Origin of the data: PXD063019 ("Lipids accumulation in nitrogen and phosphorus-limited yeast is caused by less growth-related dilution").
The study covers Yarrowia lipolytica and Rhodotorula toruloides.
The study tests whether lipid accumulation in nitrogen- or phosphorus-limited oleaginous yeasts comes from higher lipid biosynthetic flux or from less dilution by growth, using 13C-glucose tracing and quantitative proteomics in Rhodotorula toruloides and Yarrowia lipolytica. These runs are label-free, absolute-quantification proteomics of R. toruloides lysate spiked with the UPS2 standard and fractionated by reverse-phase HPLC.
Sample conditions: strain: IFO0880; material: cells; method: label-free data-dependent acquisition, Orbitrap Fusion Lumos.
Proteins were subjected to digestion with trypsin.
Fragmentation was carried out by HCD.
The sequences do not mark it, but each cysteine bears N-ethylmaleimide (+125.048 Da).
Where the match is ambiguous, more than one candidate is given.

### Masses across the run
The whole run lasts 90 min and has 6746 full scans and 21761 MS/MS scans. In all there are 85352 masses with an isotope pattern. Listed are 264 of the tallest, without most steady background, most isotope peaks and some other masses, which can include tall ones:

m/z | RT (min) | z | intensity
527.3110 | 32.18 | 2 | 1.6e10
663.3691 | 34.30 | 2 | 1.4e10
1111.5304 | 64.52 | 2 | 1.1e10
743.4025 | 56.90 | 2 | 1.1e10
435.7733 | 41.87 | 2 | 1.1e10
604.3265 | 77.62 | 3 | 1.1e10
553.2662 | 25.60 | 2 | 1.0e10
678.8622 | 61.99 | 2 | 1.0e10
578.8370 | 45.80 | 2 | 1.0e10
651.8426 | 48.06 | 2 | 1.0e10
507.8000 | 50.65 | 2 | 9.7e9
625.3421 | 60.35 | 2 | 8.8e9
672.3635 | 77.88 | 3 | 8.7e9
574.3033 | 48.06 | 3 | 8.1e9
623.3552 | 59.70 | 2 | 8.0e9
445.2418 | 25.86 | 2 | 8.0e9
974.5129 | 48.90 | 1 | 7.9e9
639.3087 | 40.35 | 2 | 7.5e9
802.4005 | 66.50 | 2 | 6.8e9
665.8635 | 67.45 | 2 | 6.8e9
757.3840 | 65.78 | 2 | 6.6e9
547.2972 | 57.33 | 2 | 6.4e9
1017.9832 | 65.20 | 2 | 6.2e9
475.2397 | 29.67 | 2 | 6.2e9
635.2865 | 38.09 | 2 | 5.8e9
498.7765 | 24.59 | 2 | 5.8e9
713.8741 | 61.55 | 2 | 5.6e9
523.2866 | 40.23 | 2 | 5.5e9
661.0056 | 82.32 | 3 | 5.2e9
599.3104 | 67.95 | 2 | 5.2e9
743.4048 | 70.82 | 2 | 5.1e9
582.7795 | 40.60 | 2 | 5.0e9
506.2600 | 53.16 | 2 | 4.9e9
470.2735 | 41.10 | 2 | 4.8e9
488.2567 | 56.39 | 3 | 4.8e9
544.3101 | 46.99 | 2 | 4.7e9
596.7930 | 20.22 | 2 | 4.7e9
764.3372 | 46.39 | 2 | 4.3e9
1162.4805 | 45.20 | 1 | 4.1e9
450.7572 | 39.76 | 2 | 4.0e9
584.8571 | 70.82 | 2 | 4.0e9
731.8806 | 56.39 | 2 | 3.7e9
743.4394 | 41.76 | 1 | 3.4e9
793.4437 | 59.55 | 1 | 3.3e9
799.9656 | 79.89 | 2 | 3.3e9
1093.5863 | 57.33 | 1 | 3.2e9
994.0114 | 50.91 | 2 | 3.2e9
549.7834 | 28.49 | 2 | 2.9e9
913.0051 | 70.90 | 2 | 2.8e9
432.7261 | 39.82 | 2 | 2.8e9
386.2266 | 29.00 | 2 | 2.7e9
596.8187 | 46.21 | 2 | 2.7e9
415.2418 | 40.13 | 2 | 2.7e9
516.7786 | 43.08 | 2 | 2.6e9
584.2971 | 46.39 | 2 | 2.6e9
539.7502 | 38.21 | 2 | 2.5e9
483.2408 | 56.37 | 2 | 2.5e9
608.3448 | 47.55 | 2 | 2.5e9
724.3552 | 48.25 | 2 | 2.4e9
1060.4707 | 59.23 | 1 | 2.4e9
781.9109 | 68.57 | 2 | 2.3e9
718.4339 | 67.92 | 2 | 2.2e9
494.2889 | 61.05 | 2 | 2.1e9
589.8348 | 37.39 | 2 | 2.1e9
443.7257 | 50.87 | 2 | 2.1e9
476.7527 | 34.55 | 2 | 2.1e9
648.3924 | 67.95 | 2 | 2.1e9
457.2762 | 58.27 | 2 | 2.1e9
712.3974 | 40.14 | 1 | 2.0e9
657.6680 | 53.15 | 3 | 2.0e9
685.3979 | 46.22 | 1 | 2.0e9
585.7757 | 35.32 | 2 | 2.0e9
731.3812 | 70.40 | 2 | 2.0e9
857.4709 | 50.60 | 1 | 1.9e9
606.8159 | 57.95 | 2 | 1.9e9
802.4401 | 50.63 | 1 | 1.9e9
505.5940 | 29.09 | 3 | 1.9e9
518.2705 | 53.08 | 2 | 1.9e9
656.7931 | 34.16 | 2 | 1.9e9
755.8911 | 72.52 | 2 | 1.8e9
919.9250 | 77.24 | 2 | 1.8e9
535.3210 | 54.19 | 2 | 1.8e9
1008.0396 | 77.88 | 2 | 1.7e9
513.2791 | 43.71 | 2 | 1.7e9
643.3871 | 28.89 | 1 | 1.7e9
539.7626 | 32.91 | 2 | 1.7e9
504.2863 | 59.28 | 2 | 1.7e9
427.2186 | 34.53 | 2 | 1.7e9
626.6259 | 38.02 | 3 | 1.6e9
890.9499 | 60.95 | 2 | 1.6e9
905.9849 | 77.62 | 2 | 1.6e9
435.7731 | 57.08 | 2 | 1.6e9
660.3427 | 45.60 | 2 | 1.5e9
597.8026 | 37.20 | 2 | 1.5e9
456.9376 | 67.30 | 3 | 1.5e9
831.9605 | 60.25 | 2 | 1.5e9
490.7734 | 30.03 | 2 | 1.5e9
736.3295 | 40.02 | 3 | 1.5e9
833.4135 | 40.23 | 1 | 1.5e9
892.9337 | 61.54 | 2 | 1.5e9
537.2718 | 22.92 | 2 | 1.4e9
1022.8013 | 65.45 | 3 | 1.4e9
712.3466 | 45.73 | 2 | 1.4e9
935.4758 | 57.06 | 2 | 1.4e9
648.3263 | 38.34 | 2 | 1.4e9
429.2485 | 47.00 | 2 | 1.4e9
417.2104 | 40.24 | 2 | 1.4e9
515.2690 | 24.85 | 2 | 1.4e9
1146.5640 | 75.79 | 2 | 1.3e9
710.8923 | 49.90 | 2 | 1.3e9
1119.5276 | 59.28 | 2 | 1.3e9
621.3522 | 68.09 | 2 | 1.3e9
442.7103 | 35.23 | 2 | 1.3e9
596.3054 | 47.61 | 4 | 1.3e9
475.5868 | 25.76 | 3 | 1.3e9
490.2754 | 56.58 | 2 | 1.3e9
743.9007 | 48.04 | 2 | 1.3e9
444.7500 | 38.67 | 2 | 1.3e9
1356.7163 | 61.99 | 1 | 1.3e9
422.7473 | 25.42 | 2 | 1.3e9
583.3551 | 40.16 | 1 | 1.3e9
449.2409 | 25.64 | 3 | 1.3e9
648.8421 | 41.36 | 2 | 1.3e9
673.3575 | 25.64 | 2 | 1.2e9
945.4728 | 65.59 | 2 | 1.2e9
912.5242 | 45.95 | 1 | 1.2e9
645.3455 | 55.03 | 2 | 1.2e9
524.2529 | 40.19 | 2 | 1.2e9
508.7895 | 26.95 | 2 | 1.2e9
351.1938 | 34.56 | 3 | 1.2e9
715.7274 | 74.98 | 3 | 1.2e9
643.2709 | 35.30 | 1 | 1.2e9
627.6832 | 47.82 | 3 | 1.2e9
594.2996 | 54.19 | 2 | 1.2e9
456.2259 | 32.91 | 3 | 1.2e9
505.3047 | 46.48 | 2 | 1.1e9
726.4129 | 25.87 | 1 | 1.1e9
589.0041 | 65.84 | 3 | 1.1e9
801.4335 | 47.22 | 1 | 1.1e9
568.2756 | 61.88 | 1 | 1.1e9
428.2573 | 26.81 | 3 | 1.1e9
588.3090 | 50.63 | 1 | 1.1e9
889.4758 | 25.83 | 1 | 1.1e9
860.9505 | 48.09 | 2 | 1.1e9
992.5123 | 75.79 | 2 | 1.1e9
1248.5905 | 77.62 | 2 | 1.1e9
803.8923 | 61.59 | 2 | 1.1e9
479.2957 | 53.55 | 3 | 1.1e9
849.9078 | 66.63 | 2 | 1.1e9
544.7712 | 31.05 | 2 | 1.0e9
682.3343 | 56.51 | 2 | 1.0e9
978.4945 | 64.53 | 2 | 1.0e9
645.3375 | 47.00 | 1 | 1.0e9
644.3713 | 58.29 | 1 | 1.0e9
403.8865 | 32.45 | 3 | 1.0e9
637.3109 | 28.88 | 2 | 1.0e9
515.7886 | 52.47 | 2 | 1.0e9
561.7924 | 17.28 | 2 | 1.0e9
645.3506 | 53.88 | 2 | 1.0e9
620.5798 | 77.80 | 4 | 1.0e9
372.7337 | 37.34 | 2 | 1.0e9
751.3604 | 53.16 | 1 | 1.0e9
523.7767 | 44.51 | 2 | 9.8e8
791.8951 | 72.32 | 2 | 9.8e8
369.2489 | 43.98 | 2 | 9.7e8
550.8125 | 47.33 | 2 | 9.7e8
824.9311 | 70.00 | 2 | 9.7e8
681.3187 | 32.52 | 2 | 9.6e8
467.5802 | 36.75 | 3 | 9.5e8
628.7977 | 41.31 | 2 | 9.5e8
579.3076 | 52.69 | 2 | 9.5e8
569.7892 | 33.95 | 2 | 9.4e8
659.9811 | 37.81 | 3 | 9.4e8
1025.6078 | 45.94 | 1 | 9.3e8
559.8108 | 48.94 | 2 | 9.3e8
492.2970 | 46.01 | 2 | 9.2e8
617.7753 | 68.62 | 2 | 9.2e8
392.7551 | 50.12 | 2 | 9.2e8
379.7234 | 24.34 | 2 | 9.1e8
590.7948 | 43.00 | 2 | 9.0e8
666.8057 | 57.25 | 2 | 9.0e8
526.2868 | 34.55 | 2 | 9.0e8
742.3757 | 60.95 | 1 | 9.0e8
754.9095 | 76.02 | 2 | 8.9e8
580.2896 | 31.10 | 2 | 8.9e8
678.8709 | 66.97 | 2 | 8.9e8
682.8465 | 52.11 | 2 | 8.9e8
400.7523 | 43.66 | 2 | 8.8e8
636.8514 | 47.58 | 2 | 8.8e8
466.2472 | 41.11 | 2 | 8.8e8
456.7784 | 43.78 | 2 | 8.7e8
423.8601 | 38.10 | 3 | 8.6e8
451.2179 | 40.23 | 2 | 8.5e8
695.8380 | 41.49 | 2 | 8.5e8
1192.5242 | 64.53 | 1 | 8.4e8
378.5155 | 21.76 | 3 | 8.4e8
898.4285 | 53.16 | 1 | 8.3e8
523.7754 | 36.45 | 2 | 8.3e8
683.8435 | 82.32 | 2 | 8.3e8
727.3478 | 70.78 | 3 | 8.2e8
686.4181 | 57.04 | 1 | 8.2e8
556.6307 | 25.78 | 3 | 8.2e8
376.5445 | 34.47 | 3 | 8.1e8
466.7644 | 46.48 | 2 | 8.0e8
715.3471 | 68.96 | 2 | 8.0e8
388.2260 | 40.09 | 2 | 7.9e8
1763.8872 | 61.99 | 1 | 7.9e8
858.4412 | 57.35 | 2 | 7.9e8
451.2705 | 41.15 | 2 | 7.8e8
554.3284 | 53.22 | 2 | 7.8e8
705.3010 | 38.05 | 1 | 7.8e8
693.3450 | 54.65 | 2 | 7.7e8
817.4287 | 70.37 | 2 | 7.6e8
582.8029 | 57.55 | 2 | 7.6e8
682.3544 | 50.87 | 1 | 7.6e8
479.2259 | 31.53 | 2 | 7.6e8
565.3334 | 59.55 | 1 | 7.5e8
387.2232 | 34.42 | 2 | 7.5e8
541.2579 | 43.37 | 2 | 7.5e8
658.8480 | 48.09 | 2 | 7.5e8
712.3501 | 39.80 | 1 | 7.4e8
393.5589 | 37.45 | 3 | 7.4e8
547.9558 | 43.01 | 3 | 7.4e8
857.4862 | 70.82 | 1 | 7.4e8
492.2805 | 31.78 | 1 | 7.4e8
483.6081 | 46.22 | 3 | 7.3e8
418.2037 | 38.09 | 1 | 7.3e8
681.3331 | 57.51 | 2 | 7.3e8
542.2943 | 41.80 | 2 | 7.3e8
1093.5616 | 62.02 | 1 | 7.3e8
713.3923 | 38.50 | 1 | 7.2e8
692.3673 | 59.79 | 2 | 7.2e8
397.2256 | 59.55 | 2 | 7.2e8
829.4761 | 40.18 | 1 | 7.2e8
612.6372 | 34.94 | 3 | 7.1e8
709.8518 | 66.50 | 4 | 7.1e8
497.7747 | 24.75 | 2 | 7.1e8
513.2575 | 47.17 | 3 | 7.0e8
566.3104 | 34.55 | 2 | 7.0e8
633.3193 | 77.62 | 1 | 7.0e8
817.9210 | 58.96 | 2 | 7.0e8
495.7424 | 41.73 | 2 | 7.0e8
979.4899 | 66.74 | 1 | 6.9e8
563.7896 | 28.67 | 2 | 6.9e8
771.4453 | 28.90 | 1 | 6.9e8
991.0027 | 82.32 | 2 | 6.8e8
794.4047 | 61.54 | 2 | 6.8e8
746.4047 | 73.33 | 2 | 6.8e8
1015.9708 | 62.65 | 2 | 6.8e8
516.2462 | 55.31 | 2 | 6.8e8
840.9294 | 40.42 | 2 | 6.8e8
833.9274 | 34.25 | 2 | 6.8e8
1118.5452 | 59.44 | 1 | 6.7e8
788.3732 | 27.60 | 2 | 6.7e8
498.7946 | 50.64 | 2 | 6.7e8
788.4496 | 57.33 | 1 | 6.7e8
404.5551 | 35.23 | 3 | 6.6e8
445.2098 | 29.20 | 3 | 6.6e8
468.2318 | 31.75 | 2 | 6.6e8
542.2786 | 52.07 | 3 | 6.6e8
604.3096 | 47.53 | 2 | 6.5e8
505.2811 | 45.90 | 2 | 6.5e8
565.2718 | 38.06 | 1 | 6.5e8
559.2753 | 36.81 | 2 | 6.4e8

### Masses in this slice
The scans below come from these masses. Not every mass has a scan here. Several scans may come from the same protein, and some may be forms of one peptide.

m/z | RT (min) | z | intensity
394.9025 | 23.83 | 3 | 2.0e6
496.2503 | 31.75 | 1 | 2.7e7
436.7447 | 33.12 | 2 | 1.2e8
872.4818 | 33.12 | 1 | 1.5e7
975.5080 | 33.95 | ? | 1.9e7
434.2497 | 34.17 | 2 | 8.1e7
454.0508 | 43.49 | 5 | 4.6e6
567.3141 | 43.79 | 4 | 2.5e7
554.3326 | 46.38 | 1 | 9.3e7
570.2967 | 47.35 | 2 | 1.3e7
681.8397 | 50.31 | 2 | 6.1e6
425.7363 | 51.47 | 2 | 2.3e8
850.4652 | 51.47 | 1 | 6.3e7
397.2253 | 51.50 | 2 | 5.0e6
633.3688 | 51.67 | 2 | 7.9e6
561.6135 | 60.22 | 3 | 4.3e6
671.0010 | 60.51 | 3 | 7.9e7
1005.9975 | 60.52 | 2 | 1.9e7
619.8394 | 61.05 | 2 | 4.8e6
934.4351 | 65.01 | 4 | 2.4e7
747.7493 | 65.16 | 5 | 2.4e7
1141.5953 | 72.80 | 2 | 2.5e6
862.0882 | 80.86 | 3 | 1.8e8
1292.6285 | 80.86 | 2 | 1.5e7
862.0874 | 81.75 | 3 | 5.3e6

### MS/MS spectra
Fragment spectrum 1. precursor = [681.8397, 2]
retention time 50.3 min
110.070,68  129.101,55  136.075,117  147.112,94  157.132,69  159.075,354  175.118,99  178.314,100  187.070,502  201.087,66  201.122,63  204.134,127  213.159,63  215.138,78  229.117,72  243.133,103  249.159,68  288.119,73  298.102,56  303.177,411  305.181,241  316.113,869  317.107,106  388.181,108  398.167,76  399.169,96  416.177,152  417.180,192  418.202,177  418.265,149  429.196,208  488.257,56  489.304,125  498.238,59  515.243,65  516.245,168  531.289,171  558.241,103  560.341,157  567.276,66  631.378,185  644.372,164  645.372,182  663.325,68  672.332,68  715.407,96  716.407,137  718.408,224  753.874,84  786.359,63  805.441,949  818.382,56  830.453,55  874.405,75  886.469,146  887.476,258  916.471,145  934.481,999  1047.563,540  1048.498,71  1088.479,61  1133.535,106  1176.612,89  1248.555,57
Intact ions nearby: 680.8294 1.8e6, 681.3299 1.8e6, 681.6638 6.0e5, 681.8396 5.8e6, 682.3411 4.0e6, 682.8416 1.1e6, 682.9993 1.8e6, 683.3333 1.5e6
Peptide matches: {"DAELESSAAALTGK": 0.99}
From: Proteophosphoglycan ppg4 (AAT19DRAFT_16170, A0A2T0A5X7)
Marked peaks:
147.112 → y1
204.134 → y2
305.181 → y3
418.265 → y4
489.304 → y5
560.341 → y6
631.378 → y7
718.408 → y8
805.441 → y9
934.481 → y10
1047.563 → y11
1176.612 → y12
187.070 → b2
316.113 → b3
429.196 → b4
558.241 → b5
129.101 → y1-H2O
916.471 → y10-H2O
298.102 → b3-H2O
159.075 → a2
288.119 → a3
201.087 → int(AE)
215.138 → int(LT)
243.133 → int(EL)

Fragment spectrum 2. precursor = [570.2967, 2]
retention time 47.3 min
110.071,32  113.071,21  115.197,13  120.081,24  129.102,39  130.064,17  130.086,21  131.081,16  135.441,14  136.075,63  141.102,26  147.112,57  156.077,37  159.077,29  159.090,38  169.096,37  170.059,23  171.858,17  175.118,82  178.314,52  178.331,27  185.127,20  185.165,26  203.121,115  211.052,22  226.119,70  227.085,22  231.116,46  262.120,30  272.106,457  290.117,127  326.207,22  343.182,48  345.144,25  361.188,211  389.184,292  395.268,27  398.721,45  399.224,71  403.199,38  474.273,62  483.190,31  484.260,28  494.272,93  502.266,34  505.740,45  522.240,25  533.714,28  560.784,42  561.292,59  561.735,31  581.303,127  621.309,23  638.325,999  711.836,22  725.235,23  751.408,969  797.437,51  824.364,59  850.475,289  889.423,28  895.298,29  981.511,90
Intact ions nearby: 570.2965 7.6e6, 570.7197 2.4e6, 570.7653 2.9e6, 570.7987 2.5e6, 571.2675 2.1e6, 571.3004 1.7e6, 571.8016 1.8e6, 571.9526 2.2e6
Peptide matches: {"GTMVLGSGVYR": 0.99}
From: Ammonium-dependent carbamoyl phosphate synthetase (RHTO0S_01e12508g, A0A061AEN9)
Marked peaks:
175.118 → y1
494.272 → y4
581.303 → y5
638.325 → y6
751.408 → y7
850.475 → y8
981.511 → y9
159.077 → b2
290.117 → b3
389.184 → b4
502.266 → b5
272.106 → b3-H2O
484.260 → b5-H2O
131.081 → a2
262.120 → a3
361.188 → a4
474.273 → a5
561.292 → parent-H2O++
203.121 → int(MV-CO)
231.116 → int(MV)
136.075 → imm Y

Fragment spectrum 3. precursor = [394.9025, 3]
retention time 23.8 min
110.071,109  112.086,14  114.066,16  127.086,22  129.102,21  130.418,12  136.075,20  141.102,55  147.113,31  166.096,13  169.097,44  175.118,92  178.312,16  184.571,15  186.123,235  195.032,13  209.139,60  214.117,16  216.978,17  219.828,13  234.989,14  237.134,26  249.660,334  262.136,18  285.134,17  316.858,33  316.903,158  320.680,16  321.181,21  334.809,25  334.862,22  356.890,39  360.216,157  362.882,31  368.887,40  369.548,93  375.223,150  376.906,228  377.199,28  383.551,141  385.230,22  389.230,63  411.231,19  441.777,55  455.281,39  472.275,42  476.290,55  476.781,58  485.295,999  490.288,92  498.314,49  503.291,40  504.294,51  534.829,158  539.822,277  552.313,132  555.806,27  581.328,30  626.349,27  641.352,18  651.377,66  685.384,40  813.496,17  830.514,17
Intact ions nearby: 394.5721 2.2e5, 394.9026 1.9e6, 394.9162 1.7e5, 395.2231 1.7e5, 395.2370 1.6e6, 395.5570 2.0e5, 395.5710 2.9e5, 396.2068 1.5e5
Peptide matches: none found

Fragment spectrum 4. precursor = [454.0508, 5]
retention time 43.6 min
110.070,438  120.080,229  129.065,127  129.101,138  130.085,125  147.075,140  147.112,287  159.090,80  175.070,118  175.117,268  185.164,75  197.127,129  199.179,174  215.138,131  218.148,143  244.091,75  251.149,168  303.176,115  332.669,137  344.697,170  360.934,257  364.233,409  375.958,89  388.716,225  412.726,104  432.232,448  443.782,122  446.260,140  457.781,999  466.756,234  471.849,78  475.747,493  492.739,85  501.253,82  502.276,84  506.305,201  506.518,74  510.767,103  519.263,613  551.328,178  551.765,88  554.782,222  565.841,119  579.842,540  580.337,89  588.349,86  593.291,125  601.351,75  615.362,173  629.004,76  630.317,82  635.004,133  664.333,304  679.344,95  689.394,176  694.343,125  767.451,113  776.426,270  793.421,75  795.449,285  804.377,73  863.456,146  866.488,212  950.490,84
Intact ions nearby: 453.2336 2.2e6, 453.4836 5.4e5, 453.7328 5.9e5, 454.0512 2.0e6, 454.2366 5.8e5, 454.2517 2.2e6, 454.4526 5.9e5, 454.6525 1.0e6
Peptide matches: {"ILHPSRPLPFASSSSTLRGDK": 0.99}
From: BY PROTMAP: gi|647402510|emb|CDR48743.1| RHTO0S20e00408g1_1 [Rhodosporidium toruloides] (FGENESH: predicted gene_15.14, A0A0K3CQA9)
Marked peaks:
147.112 → y1
159.090 → y4+++
588.349 → y5
689.394 → y6
776.426 → y7
388.716 → y7++
863.456 → y8
432.232 → y8++
950.490 → y9
475.747 → y9++
519.263 → y10++
554.782 → y11++
635.004 → y18+++
364.233 → b3
457.781 → b8++
506.305 → b9++
579.842 → b10++
615.362 → b11++
129.101 → y1-H2O
130.085 → y1-NH3
199.179 → a2
147.075 → int(SS-CO)
175.070 → int(SS)
197.127 → int(TL-H2O)
215.138 → int(TL)
251.149 → int(LH)
551.328 → int(PSRPL)
110.070 → imm H
120.080 → imm F

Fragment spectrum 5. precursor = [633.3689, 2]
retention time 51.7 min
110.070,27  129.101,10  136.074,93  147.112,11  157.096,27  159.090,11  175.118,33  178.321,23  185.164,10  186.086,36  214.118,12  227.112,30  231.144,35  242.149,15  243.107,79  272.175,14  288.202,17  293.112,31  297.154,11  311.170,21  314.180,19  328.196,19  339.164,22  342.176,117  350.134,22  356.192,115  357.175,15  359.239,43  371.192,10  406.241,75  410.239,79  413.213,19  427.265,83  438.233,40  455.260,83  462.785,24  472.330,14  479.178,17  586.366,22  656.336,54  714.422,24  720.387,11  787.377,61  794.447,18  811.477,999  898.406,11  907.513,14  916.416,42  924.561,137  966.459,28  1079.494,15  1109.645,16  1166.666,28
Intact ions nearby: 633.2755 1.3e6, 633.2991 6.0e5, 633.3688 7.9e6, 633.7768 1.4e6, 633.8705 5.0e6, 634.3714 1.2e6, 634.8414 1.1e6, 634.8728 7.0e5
Peptide matches: {"VGGQLPQNIALR": 0.99}
From: Ammonium-dependent carbamoyl phosphate synthetase (RHTO0S_01e12508g, A0A061AEN9)
Marked peaks:
175.118 → y1
288.202 → y2
359.239 → y3
472.330 → y4
586.366 → y5
714.422 → y6
811.477 → y7
406.241 → y7++
924.561 → y8
462.785 → y8++
1109.645 → y10
1166.666 → y11
157.096 → b2
214.118 → b3
342.176 → b4
455.260 → b5
794.447 → y7-NH3
438.233 → b5-NH3
129.101 → a2
314.180 → a4
427.265 → a5
186.086 → int(GQ)
242.149 → int(QL)
243.107 → int(QN)
356.192 → int(QNI)

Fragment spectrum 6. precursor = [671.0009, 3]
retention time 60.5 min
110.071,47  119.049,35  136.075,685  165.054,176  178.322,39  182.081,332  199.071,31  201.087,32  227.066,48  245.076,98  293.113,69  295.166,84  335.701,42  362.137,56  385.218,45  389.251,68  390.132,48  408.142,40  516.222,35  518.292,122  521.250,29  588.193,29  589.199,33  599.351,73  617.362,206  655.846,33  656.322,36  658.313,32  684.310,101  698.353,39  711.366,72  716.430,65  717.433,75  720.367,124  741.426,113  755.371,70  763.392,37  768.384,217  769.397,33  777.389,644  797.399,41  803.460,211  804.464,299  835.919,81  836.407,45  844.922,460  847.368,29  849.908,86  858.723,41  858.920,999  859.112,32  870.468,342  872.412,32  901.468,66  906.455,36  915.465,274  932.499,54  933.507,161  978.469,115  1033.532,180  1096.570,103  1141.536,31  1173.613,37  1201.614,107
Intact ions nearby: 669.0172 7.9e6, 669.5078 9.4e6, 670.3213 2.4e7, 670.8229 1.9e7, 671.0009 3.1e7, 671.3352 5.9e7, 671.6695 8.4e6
Peptide matches: {"RIDTLAAEYPAHTNYLY": 0.99}
From: Ammonium-dependent carbamoyl phosphate synthetase (RHTO0S_01e12508g, A0A061AEN9)
Marked peaks:
182.081 → y1
295.166 → y2
978.469 → y8
1141.536 → y9
385.218 → b3
599.351 → b5
335.701 → b6++
741.426 → b7
870.468 → b8
1033.532 → b9
1201.614 → b11
720.367 → b13++
777.389 → b14++
858.920 → b15++
915.465 → b16++
711.366 → b13-H2O++
768.384 → b14-H2O++
849.908 → b15-H2O++
906.455 → b16-H2O++
201.087 → int(AE)
293.113 → int(EY)
516.222 → int(HTNY)
521.250 → int(PAHTN)
684.310 → int(PAHTNY)
110.071 → imm H
136.075 → imm Y

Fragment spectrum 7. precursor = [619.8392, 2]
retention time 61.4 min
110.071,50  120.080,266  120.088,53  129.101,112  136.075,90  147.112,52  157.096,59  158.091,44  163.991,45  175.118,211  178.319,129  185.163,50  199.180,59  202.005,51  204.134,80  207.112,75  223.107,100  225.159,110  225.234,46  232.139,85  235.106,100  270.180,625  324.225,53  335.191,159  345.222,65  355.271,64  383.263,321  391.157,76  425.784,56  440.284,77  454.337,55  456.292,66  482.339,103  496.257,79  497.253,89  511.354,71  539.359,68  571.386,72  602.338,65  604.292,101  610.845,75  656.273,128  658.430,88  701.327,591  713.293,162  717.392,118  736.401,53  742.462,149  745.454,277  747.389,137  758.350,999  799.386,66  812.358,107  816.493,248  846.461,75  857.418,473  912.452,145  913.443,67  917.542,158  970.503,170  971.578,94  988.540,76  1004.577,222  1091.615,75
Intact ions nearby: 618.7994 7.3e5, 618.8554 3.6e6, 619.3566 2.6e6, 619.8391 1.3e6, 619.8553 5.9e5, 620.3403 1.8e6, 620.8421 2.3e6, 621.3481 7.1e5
Peptide matches: {"FSSTASSLLLGR": 0.99}
From: Proteophosphoglycan ppg4 (AAT19DRAFT_16170, A0A2T0A5X7)
Marked peaks:
175.118 → y1
232.139 → y2
345.222 → y3
571.386 → y5
658.430 → y6
745.454 → y7
816.493 → y8
917.542 → y9
1004.577 → y10
1091.615 → y11
235.106 → b2
158.091 → y1-NH3
207.112 → a2
610.845 → parent-H2O++
120.080 → imm F

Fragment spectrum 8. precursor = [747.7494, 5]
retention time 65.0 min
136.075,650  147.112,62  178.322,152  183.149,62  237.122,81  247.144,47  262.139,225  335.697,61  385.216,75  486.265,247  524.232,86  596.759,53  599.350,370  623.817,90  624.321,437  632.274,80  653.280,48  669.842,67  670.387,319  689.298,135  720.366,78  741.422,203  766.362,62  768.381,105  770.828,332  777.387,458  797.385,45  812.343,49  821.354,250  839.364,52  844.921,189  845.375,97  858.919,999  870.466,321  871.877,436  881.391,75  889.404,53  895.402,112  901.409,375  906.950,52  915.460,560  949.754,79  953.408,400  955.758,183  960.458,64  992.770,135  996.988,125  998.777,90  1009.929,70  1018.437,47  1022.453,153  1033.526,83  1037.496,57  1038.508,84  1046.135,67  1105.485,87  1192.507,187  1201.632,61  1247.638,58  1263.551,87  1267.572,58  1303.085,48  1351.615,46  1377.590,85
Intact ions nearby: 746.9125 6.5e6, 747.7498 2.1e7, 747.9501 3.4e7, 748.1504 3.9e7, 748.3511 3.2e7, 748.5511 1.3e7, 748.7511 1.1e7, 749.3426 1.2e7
Relative to scan 6, this peptide measures about 1723.73 Da heavier. The peaks in common include that scan's b7, b8, b9, b11, b13++, b14++, b15++ and b16++.
Peptide matches: {"RIDTLAAEYPAHTNYLYTTYNASSHDIEFDDK": 0.99}
From: Ammonium-dependent carbamoyl phosphate synthetase (RHTO0S_01e12508g, A0A061AEN9)
Marked peaks:
147.112 → y1
262.139 → y2
524.232 → y4
653.280 → y5
766.362 → y6
881.391 → y7
1018.437 → y8
1105.485 → y9
1192.507 → y10
596.759 → y10++
1263.551 → y11
632.274 → y11++
1377.590 → y12
689.298 → y12++
770.828 → y13++
821.354 → y14++
871.877 → y15++
953.408 → y16++
1267.572 → y21++
845.375 → y21+++
1303.085 → y22++
1351.615 → y23++
901.409 → y23+++
955.758 → y24+++
998.777 → y25+++
1022.453 → y26+++
1046.135 → y27+++
385.216 → b3
486.265 → b4
599.350 → b5
670.387 → b6
335.697 → b6++
741.422 → b7
870.466 → b8
1033.526 → b9
1201.632 → b11
669.842 → b12++
720.366 → b13++
777.387 → b14++
858.919 → b15++
915.460 → b16++
996.988 → b17++
812.343 → y14-H2O++
768.381 → b14-H2O++
906.950 → b16-NH3++
1038.508 → b18-H2O++
136.075 → imm Y

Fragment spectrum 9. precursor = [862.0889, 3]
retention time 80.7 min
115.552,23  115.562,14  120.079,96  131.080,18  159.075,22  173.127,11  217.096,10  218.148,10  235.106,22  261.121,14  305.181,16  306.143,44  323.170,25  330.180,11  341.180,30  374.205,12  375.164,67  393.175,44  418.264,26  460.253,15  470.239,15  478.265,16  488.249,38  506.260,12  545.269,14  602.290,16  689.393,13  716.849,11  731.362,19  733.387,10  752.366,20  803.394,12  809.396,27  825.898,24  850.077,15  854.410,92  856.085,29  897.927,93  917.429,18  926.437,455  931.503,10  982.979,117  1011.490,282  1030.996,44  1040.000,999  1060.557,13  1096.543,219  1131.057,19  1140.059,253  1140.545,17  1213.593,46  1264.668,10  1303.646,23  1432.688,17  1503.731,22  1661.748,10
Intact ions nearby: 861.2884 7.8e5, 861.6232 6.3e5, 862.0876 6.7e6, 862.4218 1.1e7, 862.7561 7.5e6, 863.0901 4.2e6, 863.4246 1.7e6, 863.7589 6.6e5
Peptide matches: {"SAFSLGGLGSGFAENEEELRDLSAK": 0.99}
From: Ammonium-dependent carbamoyl phosphate synthetase (RHTO0S_01e12508g, A0A061AEN9)
Marked peaks:
218.148 → y2
305.181 → y3
418.264 → y4
689.393 → y6
1060.557 → y9
1303.646 → y11
1432.688 → y12
716.849 → y12++
1503.731 → y13
752.366 → y13++
825.898 → y14++
854.410 → y15++
897.927 → y16++
926.437 → y17++
982.979 → y18++
1011.490 → y19++
1040.000 → y20++
1096.543 → y21++
1140.059 → y22++
1213.593 → y23++
809.396 → y23+++
159.075 → b2
306.143 → b3
393.175 → b4
506.260 → b5
733.387 → b8
1140.545 → b22++
917.429 → y17-H2O++
1030.996 → y20-H2O++
1131.057 → y22-H2O++
375.164 → b4-H2O
488.249 → b5-H2O
545.269 → b6-H2O
602.290 → b7-H2O
131.080 → a2
478.265 → a5
856.085 → parent-H2O+++
217.096 → int(FS-H2O)
235.106 → int(FS)
120.079 → imm F

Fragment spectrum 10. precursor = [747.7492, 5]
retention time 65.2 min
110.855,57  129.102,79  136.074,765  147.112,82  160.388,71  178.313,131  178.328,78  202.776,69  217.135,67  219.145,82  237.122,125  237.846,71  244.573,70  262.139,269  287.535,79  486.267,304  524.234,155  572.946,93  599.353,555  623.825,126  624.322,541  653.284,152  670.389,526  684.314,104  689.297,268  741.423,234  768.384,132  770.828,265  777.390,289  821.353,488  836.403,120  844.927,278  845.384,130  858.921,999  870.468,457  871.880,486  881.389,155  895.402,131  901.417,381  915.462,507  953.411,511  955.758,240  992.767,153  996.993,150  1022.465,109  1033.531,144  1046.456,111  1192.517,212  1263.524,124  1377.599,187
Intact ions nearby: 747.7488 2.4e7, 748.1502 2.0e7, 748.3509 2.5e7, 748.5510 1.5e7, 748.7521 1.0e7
The same precursor as scan 8 and at about the same time. The peaks in common include that scan's y13++, y14++, y15++, y16++, y21+++, y23+++, y24+++ and y26+++.
Peptide matches: {"RIDTLAAEYPAHTNYLYTTYNASSHDIEFDDK": 0.99}
From: Ammonium-dependent carbamoyl phosphate synthetase (RHTO0S_01e12508g, A0A061AEN9)
Marked peaks:
147.112 → y1
262.139 → y2
524.234 → y4
653.284 → y5
881.389 → y7
1192.517 → y10
1377.599 → y12
689.297 → y12++
770.828 → y13++
821.353 → y14++
871.880 → y15++
953.411 → y16++
845.384 → y21+++
901.417 → y23+++
955.758 → y24+++
1022.465 → y26+++
486.267 → b4
599.353 → b5
670.389 → b6
741.423 → b7
870.468 → b8
1033.531 → b9
777.390 → b14++
858.921 → b15++
572.946 → b15+++
915.462 → b16++
996.993 → b17++
129.102 → y1-H2O
768.384 → b14-H2O++
684.314 → int(PAHTNY)
136.074 → imm Y

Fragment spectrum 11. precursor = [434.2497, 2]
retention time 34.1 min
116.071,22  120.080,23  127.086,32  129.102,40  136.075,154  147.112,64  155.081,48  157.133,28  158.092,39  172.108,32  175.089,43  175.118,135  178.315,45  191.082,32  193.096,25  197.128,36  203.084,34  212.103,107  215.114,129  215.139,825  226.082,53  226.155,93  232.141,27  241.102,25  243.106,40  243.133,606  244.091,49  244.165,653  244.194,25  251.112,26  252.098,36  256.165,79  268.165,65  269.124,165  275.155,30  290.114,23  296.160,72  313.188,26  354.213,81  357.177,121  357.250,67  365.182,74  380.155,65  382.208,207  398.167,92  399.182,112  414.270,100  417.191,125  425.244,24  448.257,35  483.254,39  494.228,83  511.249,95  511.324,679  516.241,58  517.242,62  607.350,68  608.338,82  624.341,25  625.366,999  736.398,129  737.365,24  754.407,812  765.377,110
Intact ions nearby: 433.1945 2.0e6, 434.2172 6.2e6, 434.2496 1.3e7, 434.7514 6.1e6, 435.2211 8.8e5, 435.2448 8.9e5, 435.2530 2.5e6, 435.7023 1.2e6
Peptide matches: {"IENPGLPK": 0.60, "LENPGLPK": 0.35}
Leucine and isoleucine cannot be told apart here.
From: BY PROTMAP: gi|647402510|emb|CDR48743.1| RHTO0S20e00408g1_1 [Rhodosporidium toruloides] (FGENESH: predicted gene_15.14, A0A0K3CQA9)
Marked peaks for the first candidate:
147.112 → y1
244.165 → y2
357.250 → y3
414.270 → y4
511.324 → y5
256.165 → y5++
625.366 → y6
313.188 → y6++
754.407 → y7
243.133 → b2
357.177 → b3
511.249 → b5
624.341 → b6
129.102 → y1-H2O
226.155 → y2-H2O
608.338 → y6-NH3
736.398 → y7-H2O
494.228 → b5-NH3
215.139 → a2
483.254 → a5
425.244 → parent-H2O++
127.086 → int(PG-CO)
155.081 → int(PG)
212.103 → int(NP)
226.082 → int(EN-H2O)
244.091 → int(EN)
268.165 → int(PGL)
269.124 → int(NPG)
382.208 → int(NPGL)
398.167 → int(ENPG)

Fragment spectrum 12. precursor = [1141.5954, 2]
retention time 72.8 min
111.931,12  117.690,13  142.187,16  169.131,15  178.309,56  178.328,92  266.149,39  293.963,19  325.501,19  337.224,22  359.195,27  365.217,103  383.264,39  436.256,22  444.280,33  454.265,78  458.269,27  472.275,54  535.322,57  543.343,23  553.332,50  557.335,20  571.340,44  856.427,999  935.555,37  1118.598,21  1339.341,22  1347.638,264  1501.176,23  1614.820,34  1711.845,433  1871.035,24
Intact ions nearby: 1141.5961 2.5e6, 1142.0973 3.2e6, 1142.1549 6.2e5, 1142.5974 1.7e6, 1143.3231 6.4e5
Peptide matches: {"STLGLVPPAVPSPSTSDESLTAR": 0.60}
From: Proteophosphoglycan ppg4 (AAT19DRAFT_16170, A0A2T0A5X7), if the peptide is right
Marked peaks:
1347.638 → y13
1711.845 → y17
856.427 → y17++
359.195 → b4
472.275 → b5
571.340 → b6
935.555 → b10
454.265 → b5-H2O
553.332 → b6-H2O
444.280 → a5
266.149 → int(PPA)
365.217 → int(VPPA)
383.264 → int(LGLV)

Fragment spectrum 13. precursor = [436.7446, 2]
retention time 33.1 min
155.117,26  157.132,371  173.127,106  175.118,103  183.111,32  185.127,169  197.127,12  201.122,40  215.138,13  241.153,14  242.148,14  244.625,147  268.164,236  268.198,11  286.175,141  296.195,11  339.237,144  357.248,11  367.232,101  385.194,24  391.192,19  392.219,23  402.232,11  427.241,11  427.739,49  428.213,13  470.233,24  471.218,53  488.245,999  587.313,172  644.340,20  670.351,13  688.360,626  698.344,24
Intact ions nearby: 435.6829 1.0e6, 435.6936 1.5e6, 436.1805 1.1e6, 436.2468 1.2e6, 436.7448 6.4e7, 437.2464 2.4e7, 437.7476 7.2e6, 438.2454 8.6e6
Peptide matches: {"ALTVPTDR": 0.99}
From: Ammonium-dependent carbamoyl phosphate synthetase (RHTO0S_01e12508g, A0A061AEN9)
Marked peaks:
175.118 → y1
391.192 → y3
488.245 → y4
244.625 → y4++
587.313 → y5
688.360 → y6
185.127 → b2
286.175 → b3
470.233 → y4-H2O
471.218 → y4-NH3
670.351 → y6-H2O
392.219 → y7-H2O++
268.164 → b3-H2O
367.232 → b4-H2O
157.132 → a2
427.739 → parent-H2O++
173.127 → int(TV-CO)
183.111 → int(TV-H2O)
197.127 → int(VP)
201.122 → int(TV)
215.138 → int(LT)

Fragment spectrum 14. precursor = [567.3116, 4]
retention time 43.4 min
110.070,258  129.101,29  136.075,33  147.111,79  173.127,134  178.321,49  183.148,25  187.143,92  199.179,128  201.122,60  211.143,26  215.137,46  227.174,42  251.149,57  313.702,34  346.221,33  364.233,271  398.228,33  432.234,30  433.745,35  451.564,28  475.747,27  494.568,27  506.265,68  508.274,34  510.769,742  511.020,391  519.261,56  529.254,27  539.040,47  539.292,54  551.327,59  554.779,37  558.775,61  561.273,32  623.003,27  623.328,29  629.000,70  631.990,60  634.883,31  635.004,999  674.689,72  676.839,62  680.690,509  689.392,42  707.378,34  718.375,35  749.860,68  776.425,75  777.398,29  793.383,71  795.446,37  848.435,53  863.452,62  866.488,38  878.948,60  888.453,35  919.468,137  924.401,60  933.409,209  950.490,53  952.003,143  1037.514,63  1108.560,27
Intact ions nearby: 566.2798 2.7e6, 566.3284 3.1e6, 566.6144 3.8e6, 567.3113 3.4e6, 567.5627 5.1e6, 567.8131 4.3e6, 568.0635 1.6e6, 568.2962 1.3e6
The same neutral mass as scan 4, at another charge and at about the same time. The peaks in common include that scan's y7, y8, y8++, y9, y9++, y10++, y11++ and y18+++.
Peptide matches: {"ILHPSRPLPFASSSSTLRGDK": 0.99}
From: BY PROTMAP: gi|647402510|emb|CDR48743.1| RHTO0S20e00408g1_1 [Rhodosporidium toruloides] (FGENESH: predicted gene_15.14, A0A0K3CQA9)
Marked peaks:
147.111 → y1
689.392 → y6
776.425 → y7
863.452 → y8
432.234 → y8++
950.490 → y9
475.747 → y9++
1037.514 → y10
519.261 → y10++
1108.560 → y11
554.779 → y11++
676.839 → y13++
451.564 → y13+++
952.003 → y18++
635.004 → y18+++
680.690 → y19+++
510.769 → y19++++
718.375 → y20+++
539.040 → y20++++
227.174 → b2
364.233 → b3
707.378 → b20+++
129.101 → y1-H2O
346.221 → b3-H2O
199.179 → a2
183.148 → int(PL-CO)
187.143 → int(TL-CO)
211.143 → int(PL)
215.137 → int(TL)
251.149 → int(LH)
551.327 → int(PSRPL)
110.070 → imm H
511.020 → y19++++ 13C
539.292 → y20++++ 13C

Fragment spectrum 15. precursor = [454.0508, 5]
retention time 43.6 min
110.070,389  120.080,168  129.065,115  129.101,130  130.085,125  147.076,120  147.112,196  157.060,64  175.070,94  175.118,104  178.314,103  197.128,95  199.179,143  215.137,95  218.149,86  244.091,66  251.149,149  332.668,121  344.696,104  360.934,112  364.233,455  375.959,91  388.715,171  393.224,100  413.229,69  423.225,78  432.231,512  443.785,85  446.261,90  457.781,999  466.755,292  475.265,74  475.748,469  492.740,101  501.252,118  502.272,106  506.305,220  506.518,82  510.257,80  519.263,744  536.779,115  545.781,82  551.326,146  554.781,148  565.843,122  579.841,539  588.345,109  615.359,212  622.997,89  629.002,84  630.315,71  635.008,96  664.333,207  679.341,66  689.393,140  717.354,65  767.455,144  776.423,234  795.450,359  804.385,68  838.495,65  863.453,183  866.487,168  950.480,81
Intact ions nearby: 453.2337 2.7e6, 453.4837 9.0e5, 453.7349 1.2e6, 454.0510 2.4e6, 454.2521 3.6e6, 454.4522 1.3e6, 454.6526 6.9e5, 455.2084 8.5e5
The same precursor as scan 4 and at about the same time. Shared peaks include that scan's y7++, y8, y8++, y9, y9++, y10++, y11++ and y18+++.
Peptide matches: {"ILHPSRPLPFASSSSTLRGDK": 0.99}
From: BY PROTMAP: gi|647402510|emb|CDR48743.1| RHTO0S20e00408g1_1 [Rhodosporidium toruloides] (FGENESH: predicted gene_15.14, A0A0K3CQA9)
Marked peaks:
147.112 → y1
475.265 → y4
588.345 → y5
689.393 → y6
776.423 → y7
388.715 → y7++
863.453 → y8
432.231 → y8++
950.480 → y9
475.748 → y9++
519.263 → y10++
554.781 → y11++
635.008 → y18+++
364.233 → b3
457.781 → b8++
506.305 → b9++
579.841 → b10++
615.359 → b11++
129.101 → y1-H2O
130.085 → y1-NH3
423.225 → y8-H2O++
510.257 → y10-H2O++
545.781 → y11-H2O++
199.179 → a2
147.076 → int(SS-CO)
157.060 → int(SS-H2O)
175.070 → int(SS)
197.128 → int(TL-H2O)
215.137 → int(TL)
251.149 → int(LH)
551.326 → int(PSRPL)
110.070 → imm H
120.080 → imm F

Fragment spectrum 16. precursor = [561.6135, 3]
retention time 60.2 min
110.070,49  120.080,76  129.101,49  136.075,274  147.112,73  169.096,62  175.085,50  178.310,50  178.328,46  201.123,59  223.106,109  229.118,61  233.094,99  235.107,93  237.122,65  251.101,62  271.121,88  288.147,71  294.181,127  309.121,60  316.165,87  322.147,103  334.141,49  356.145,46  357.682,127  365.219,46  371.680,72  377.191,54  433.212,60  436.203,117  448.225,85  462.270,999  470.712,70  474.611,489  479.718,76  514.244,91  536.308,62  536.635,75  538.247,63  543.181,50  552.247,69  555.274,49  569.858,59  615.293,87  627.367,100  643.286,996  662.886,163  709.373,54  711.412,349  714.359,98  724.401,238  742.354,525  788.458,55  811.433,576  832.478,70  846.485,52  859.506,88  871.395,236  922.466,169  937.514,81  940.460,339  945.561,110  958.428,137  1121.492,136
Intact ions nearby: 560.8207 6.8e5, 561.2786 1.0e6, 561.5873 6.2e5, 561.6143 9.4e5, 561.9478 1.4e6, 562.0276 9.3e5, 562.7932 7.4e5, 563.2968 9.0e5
Peptide matches: {"MRPEEVESYVPAFK selected as M+1": 0.99}
From: BY PROTMAP: gi|472587070|gb|EMS24569.1| NADP-dependent leukotriene B4 12-hydroxydehydrogenase [Rhodosporidium toruloides NP11] (FGENESH: predicted gene_2.389, A0A0K3C6R5)
Marked peaks:
147.112 → y1
294.181 → y2
365.219 → y3
462.270 → y4
724.401 → y6
811.433 → y7
433.212 → y11+++
288.147 → b2
514.244 → b4
643.286 → b5
322.147 → b5++
742.354 → b6
371.680 → b6++
871.395 → b7
436.203 → b7++
958.428 → b8
479.718 → b8++
1121.492 → b9
129.101 → y1-H2O
922.466 → y8-H2O
271.121 → b2-NH3
470.712 → b8-H2O++
552.247 → b9-H2O++
615.293 → a5
714.359 → a6
555.274 → parent-H2O+++
169.096 → int(PA)
201.123 → int(EV-CO)
223.106 → int(SY-CO)
229.118 → int(EV)
233.094 → int(SY-H2O)
251.101 → int(SY)
316.165 → int(PAF)
356.145 → int(PEE)
120.080 → imm F
136.075 → imm Y

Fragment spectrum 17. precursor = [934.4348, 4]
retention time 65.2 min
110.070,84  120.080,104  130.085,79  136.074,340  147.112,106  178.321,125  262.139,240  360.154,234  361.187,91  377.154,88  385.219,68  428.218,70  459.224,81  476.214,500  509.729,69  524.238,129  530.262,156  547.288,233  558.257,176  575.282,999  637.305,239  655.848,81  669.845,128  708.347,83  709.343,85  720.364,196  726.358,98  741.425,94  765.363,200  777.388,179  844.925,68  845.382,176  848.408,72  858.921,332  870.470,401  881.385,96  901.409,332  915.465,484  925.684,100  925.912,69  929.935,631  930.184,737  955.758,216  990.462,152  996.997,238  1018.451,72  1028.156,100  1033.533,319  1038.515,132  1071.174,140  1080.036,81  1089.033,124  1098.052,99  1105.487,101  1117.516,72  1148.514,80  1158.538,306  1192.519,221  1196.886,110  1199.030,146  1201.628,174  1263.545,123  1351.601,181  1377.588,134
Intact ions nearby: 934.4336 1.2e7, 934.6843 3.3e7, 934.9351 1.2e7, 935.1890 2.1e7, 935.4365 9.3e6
Same neutral mass as scan 10, in a different charge state and at about the same time. Recurring here: that scan's y2, y4, y7, y10, y12, y21+++, y23+++ and y24+++.
Peptide matches: {"RIDTLAAEYPAHTNYLYTTYNASSHDIEFDDK": 0.99}
From: Ammonium-dependent carbamoyl phosphate synthetase (RHTO0S_01e12508g, A0A061AEN9)
Marked peaks:
147.112 → y1
262.139 → y2
524.238 → y4
881.385 → y7
1018.451 → y8
509.729 → y8++
1105.487 → y9
1192.519 → y10
1263.545 → y11
1377.588 → y12
1148.514 → y19++
1199.030 → y20++
845.382 → y21+++
1351.601 → y23++
901.409 → y23+++
955.758 → y24+++
1117.516 → y29+++
385.219 → b3
741.425 → b7
870.470 → b8
1033.533 → b9
1201.628 → b11
669.845 → b12++
720.364 → b13++
777.388 → b14++
858.921 → b15++
915.465 → b16++
996.997 → b17++
1098.052 → b19++
848.408 → b22+++
990.462 → b26+++
1028.156 → b27+++
1071.174 → b28+++
1158.538 → b30+++
1196.886 → b31+++
130.085 → y1-NH3
1038.515 → b18-H2O++
1089.033 → b19-H2O++
929.935 → parent-H2O++++
930.184 → parent-NH3++++
360.154 → int(NASS)
110.070 → imm H
120.080 → imm F
136.074 → imm Y

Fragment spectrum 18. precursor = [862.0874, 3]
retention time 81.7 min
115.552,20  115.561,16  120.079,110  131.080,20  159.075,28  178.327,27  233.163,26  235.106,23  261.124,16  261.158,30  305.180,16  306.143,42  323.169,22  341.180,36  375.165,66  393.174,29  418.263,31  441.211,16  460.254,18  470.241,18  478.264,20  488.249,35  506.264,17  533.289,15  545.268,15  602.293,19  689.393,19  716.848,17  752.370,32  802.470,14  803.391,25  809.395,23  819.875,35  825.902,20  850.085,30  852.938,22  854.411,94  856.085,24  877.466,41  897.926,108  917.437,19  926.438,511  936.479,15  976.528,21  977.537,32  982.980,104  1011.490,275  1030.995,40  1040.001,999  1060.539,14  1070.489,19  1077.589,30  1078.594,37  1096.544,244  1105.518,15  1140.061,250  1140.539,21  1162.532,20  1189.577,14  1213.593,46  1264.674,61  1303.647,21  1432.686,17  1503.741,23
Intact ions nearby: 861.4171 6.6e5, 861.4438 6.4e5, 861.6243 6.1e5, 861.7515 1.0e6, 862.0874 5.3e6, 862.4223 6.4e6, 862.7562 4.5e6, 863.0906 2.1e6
The same precursor as scan 9. The peaks in common include scan 9's y17++, y18++, y19++, y20++, y21++, y22++, y23++ and y23+++.
Peptide matches: {"SAFSLGGLGSGFAENEEELRDLSAK": 0.99}
From: Ammonium-dependent carbamoyl phosphate synthetase (RHTO0S_01e12508g, A0A061AEN9)
Marked peaks:
305.180 → y3
418.263 → y4
533.289 → y5
689.393 → y6
802.470 → y7
1303.647 → y11
1432.686 → y12
716.848 → y12++
752.370 → y13++
825.902 → y14++
854.411 → y15++
897.926 → y16++
926.438 → y17++
982.980 → y18++
1011.490 → y19++
1040.001 → y20++
1096.544 → y21++
1140.061 → y22++
1213.593 → y23++
809.395 → y23+++
159.075 → b2
306.143 → b3
393.174 → b4
506.264 → b5
1140.539 → b22++
917.437 → y17-H2O++
1030.995 → y20-H2O++
375.165 → b4-H2O
488.249 → b5-H2O
545.268 → b6-H2O
602.293 → b7-H2O
131.080 → a2
478.264 → a5
856.085 → parent-H2O+++
235.106 → int(FS)
120.079 → imm F

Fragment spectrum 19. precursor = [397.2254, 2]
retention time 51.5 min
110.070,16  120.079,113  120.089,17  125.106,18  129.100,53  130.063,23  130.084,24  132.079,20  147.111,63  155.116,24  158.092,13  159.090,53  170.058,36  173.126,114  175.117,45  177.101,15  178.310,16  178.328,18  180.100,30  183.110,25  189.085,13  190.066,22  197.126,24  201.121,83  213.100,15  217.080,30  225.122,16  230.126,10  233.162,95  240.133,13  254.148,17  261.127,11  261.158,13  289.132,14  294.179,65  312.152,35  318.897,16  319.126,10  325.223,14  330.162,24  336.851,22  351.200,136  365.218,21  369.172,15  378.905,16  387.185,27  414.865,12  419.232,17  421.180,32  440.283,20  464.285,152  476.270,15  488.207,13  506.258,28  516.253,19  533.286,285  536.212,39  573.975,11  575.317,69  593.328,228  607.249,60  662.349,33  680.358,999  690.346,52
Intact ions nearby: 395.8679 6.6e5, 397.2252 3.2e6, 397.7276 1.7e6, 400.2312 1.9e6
Peptide matches: {"LSELGFK": 0.99}
From: Ammonium-dependent carbamoyl phosphate synthetase (RHTO0S_01e12508g, A0A061AEN9)
Marked peaks:
147.111 → y1
294.179 → y2
351.200 → y3
464.285 → y4
593.328 → y5
680.358 → y6
201.121 → b2
330.162 → b3
129.100 → y1-H2O
130.084 → y1-NH3
575.317 → y5-H2O
662.349 → y6-H2O
183.110 → b2-H2O
312.152 → b3-H2O
173.126 → a2
189.085 → int(SE-CO)
217.080 → int(SE)
387.185 → int(SELG)
120.079 → imm F

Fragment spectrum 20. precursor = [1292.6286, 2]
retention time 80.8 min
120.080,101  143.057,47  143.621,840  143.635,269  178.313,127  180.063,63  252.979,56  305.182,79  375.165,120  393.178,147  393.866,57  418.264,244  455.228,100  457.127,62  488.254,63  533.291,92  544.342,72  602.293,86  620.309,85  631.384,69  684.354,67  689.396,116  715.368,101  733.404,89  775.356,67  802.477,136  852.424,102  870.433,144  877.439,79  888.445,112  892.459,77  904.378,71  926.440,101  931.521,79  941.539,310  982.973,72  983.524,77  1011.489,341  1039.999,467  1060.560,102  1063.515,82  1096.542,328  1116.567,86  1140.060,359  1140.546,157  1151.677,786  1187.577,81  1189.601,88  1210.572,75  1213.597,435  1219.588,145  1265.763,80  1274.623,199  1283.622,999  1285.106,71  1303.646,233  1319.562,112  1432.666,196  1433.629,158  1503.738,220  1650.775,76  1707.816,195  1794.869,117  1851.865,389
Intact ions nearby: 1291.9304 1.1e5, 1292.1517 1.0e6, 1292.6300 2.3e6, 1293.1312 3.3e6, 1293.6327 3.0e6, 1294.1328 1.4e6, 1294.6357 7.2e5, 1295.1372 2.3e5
The same neutral mass as scan 9, in a different charge state and at about the same time. Recurring here: that scan's y13, y17++, y18++, y19++, y20++, y21++, y22++ and y23++.
Peptide matches: {"SAFSLGGLGSGFAENEEELRDLSAK": 0.99}
From: Ammonium-dependent carbamoyl phosphate synthetase (RHTO0S_01e12508g, A0A061AEN9)
Marked peaks:
305.182 → y3
418.264 → y4
533.291 → y5
689.396 → y6
802.477 → y7
931.521 → y8
1060.560 → y9
1189.601 → y10
1303.646 → y11
1503.738 → y13
1650.775 → y14
1707.816 → y15
1794.869 → y16
1851.865 → y17
926.440 → y17++
982.973 → y18++
1011.489 → y19++
1039.999 → y20++
1096.542 → y21++
1140.060 → y22++
1213.597 → y23++
393.178 → b4
620.309 → b7
877.439 → b10
1140.546 → b22++
1219.588 → b24++
375.165 → b4-H2O
488.254 → b5-H2O
602.293 → b7-H2O
715.368 → b8-H2O
1063.515 → b12-H2O
1210.572 → b24-H2O++
1283.622 → parent-H2O++
120.080 → imm F

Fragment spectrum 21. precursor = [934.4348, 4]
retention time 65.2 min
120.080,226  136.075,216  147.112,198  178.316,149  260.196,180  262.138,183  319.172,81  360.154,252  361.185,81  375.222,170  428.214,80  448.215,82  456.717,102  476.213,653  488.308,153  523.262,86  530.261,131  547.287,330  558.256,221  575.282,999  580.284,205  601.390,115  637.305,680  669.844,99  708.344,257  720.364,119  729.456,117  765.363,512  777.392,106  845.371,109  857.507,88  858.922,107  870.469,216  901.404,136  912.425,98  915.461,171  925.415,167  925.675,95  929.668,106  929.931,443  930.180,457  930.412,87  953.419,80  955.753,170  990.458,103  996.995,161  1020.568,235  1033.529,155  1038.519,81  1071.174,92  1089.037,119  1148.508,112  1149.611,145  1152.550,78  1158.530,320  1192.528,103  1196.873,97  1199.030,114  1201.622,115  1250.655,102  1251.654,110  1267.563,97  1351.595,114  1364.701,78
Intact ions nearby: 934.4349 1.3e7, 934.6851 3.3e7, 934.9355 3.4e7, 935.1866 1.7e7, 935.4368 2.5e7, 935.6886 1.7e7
The same precursor as scan 17 and at about the same time. Shared peaks include scan 17's y2, y10, y19++, y20++, y21+++, y23++, y23+++ and y24+++.
Peptide matches: {"RIDTLAAEYPAHTNYLYTTYNASSHDIEFDDK": 0.90}
From: Ammonium-dependent carbamoyl phosphate synthetase (RHTO0S_01e12508g, A0A061AEN9)
Marked peaks:
147.112 → y1
262.138 → y2
1192.528 → y10
953.419 → y16++
1148.508 → y19++
1199.030 → y20++
1267.563 → y21++
845.371 → y21+++
1351.595 → y23++
901.404 → y23+++
955.753 → y24+++
870.469 → b8
1033.529 → b9
1201.622 → b11
669.844 → b12++
720.364 → b13++
777.392 → b14++
858.922 → b15++
915.461 → b16++
996.995 → b17++
990.458 → b26+++
1071.174 → b28+++
1158.530 → b30+++
1196.873 → b31+++
1038.519 → b18-H2O++
1089.037 → b19-H2O++
929.931 → parent-H2O++++
930.180 → parent-NH3++++
360.154 → int(NASS)
120.080 → imm F
136.075 → imm Y

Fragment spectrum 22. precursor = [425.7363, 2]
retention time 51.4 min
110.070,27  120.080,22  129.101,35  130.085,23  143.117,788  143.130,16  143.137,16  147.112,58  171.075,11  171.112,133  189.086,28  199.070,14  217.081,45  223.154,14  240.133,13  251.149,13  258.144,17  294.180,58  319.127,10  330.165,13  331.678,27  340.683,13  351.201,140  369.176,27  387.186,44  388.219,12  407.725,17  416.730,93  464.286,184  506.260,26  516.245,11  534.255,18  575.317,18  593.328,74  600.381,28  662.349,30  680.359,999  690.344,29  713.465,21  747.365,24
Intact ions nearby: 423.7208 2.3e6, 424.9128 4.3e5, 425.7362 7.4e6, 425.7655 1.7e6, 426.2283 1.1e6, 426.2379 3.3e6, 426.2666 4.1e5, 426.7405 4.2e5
Against scan 19, this peptide measures about 57.02 Da heavier. The two peak together, so the shorter may have broken off the longer in the ion source. Shared peaks include that scan's y1, y2, y3, y4, y5 and y6. Shifted by that mass: scan 19's b2 to 258.144 (b3 here), b3 to 387.186 (b4 here).
Peptide matches: {"GLSELGFK": 0.99}
From: Ammonium-dependent carbamoyl phosphate synthetase (RHTO0S_01e12508g, A0A061AEN9)
Marked peaks:
147.112 → y1
294.180 → y2
351.201 → y3
464.286 → y4
593.328 → y5
680.359 → y6
340.683 → y6++
171.112 → b2
258.144 → b3
387.186 → b4
129.101 → y1-H2O
130.085 → y1-NH3
575.317 → y5-H2O
662.349 → y6-H2O
331.678 → y6-H2O++
388.219 → y7-H2O++
240.133 → b3-H2O
369.176 → b4-H2O
143.117 → a2
416.730 → parent-H2O++
189.086 → int(SE-CO)
199.070 → int(SE-H2O)
217.081 → int(SE)
330.165 → int(LSE)
120.080 → imm F

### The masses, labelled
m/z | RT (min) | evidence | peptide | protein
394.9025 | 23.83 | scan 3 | unknown | -
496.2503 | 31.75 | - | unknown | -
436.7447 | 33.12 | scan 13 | ALTVPTDR | Ammonium-dependent carbamoyl phosphate synthetase (A0A061AEN9)
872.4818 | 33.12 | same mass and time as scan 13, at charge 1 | ALTVPTDR | Ammonium-dependent carbamoyl phosphate synthetase (A0A061AEN9)
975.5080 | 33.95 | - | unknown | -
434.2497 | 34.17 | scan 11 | IENPGLPK (I or L uncertain) | BY PROTMAP: gi|647402510|emb|CDR48743.1| RHTO0S20e00408g1_1 [Rhodosporidium toruloides] (A0A0K3CQA9)
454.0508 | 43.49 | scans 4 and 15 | ILHPSRPLPFASSSSTLRGDK | BY PROTMAP: gi|647402510|emb|CDR48743.1| RHTO0S20e00408g1_1 [Rhodosporidium toruloides] (A0A0K3CQA9)
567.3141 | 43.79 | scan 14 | ILHPSRPLPFASSSSTLRGDK | BY PROTMAP: gi|647402510|emb|CDR48743.1| RHTO0S20e00408g1_1 [Rhodosporidium toruloides] (A0A0K3CQA9)
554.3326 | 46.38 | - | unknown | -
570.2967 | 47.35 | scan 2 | GTMVLGSGVYR | Ammonium-dependent carbamoyl phosphate synthetase (A0A061AEN9)
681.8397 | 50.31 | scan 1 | DAELESSAAALTGK | Proteophosphoglycan ppg4 (A0A2T0A5X7)
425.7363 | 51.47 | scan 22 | GLSELGFK | Ammonium-dependent carbamoyl phosphate synthetase (A0A061AEN9)
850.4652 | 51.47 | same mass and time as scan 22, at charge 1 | GLSELGFK | Ammonium-dependent carbamoyl phosphate synthetase (A0A061AEN9)
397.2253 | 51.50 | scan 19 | LSELGFK | Ammonium-dependent carbamoyl phosphate synthetase (A0A061AEN9)
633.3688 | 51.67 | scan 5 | VGGQLPQNIALR | Ammonium-dependent carbamoyl phosphate synthetase (A0A061AEN9)
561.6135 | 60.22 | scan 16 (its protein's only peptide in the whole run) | MRPEEVESYVPAFK selected as M+1 | BY PROTMAP: gi|472587070|gb|EMS24569.1| NADP-dependent leukotriene B4 12-hydroxydehydrogenase [Rhodosporidium toruloides NP11] (A0A0K3C6R5) (rests on one peptide)
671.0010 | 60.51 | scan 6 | RIDTLAAEYPAHTNYLY | Ammonium-dependent carbamoyl phosphate synthetase (A0A061AEN9)
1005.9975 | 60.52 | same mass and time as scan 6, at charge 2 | RIDTLAAEYPAHTNYLY | Ammonium-dependent carbamoyl phosphate synthetase (A0A061AEN9)
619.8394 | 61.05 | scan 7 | FSSTASSLLLGR | Proteophosphoglycan ppg4 (A0A2T0A5X7)
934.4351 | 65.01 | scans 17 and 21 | RIDTLAAEYPAHTNYLYTTYNASSHDIEFDDK | Ammonium-dependent carbamoyl phosphate synthetase (A0A061AEN9)
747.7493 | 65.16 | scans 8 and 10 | RIDTLAAEYPAHTNYLYTTYNASSHDIEFDDK | Ammonium-dependent carbamoyl phosphate synthetase (A0A061AEN9)
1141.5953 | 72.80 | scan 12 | STLGLVPPAVPSPSTSDESLTAR (uncertain) | Proteophosphoglycan ppg4 (A0A2T0A5X7), if the peptide is right
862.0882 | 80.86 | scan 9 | SAFSLGGLGSGFAENEEELRDLSAK | Ammonium-dependent carbamoyl phosphate synthetase (A0A061AEN9)
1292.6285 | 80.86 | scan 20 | SAFSLGGLGSGFAENEEELRDLSAK | Ammonium-dependent carbamoyl phosphate synthetase (A0A061AEN9)
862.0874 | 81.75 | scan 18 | SAFSLGGLGSGFAENEEELRDLSAK | Ammonium-dependent carbamoyl phosphate synthetase (A0A061AEN9)

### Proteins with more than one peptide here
- Scans 1 and 7: 2 peptides of Proteophosphoglycan ppg4 (AAT19DRAFT_16170, A0A2T0A5X7). These scans cover residues 980-991 and 1022-1035 of its 1545 residues. Scan 12 may belong here too.
- Scans 2, 5, 6, 8, 9, 10, 13, 17, 18, 19, 20, 21 and 22: 8 peptides of Ammonium-dependent carbamoyl phosphate synthetase (RHTO0S_01e12508g, A0A061AEN9). These scans cover residues 254-278, 501-508, 610-652, 723-734 and 1050-1057 of its 1180 residues.
- Scans 4, 11, 14 and 15: 2 peptides of BY PROTMAP: gi|647402510|emb|CDR48743.1| RHTO0S20e00408g1_1 [Rhodosporidium toruloides] (FGENESH: predicted gene_15.14, A0A0K3CQA9). These scans cover residues 85-105 and 222-229 of its 974 residues.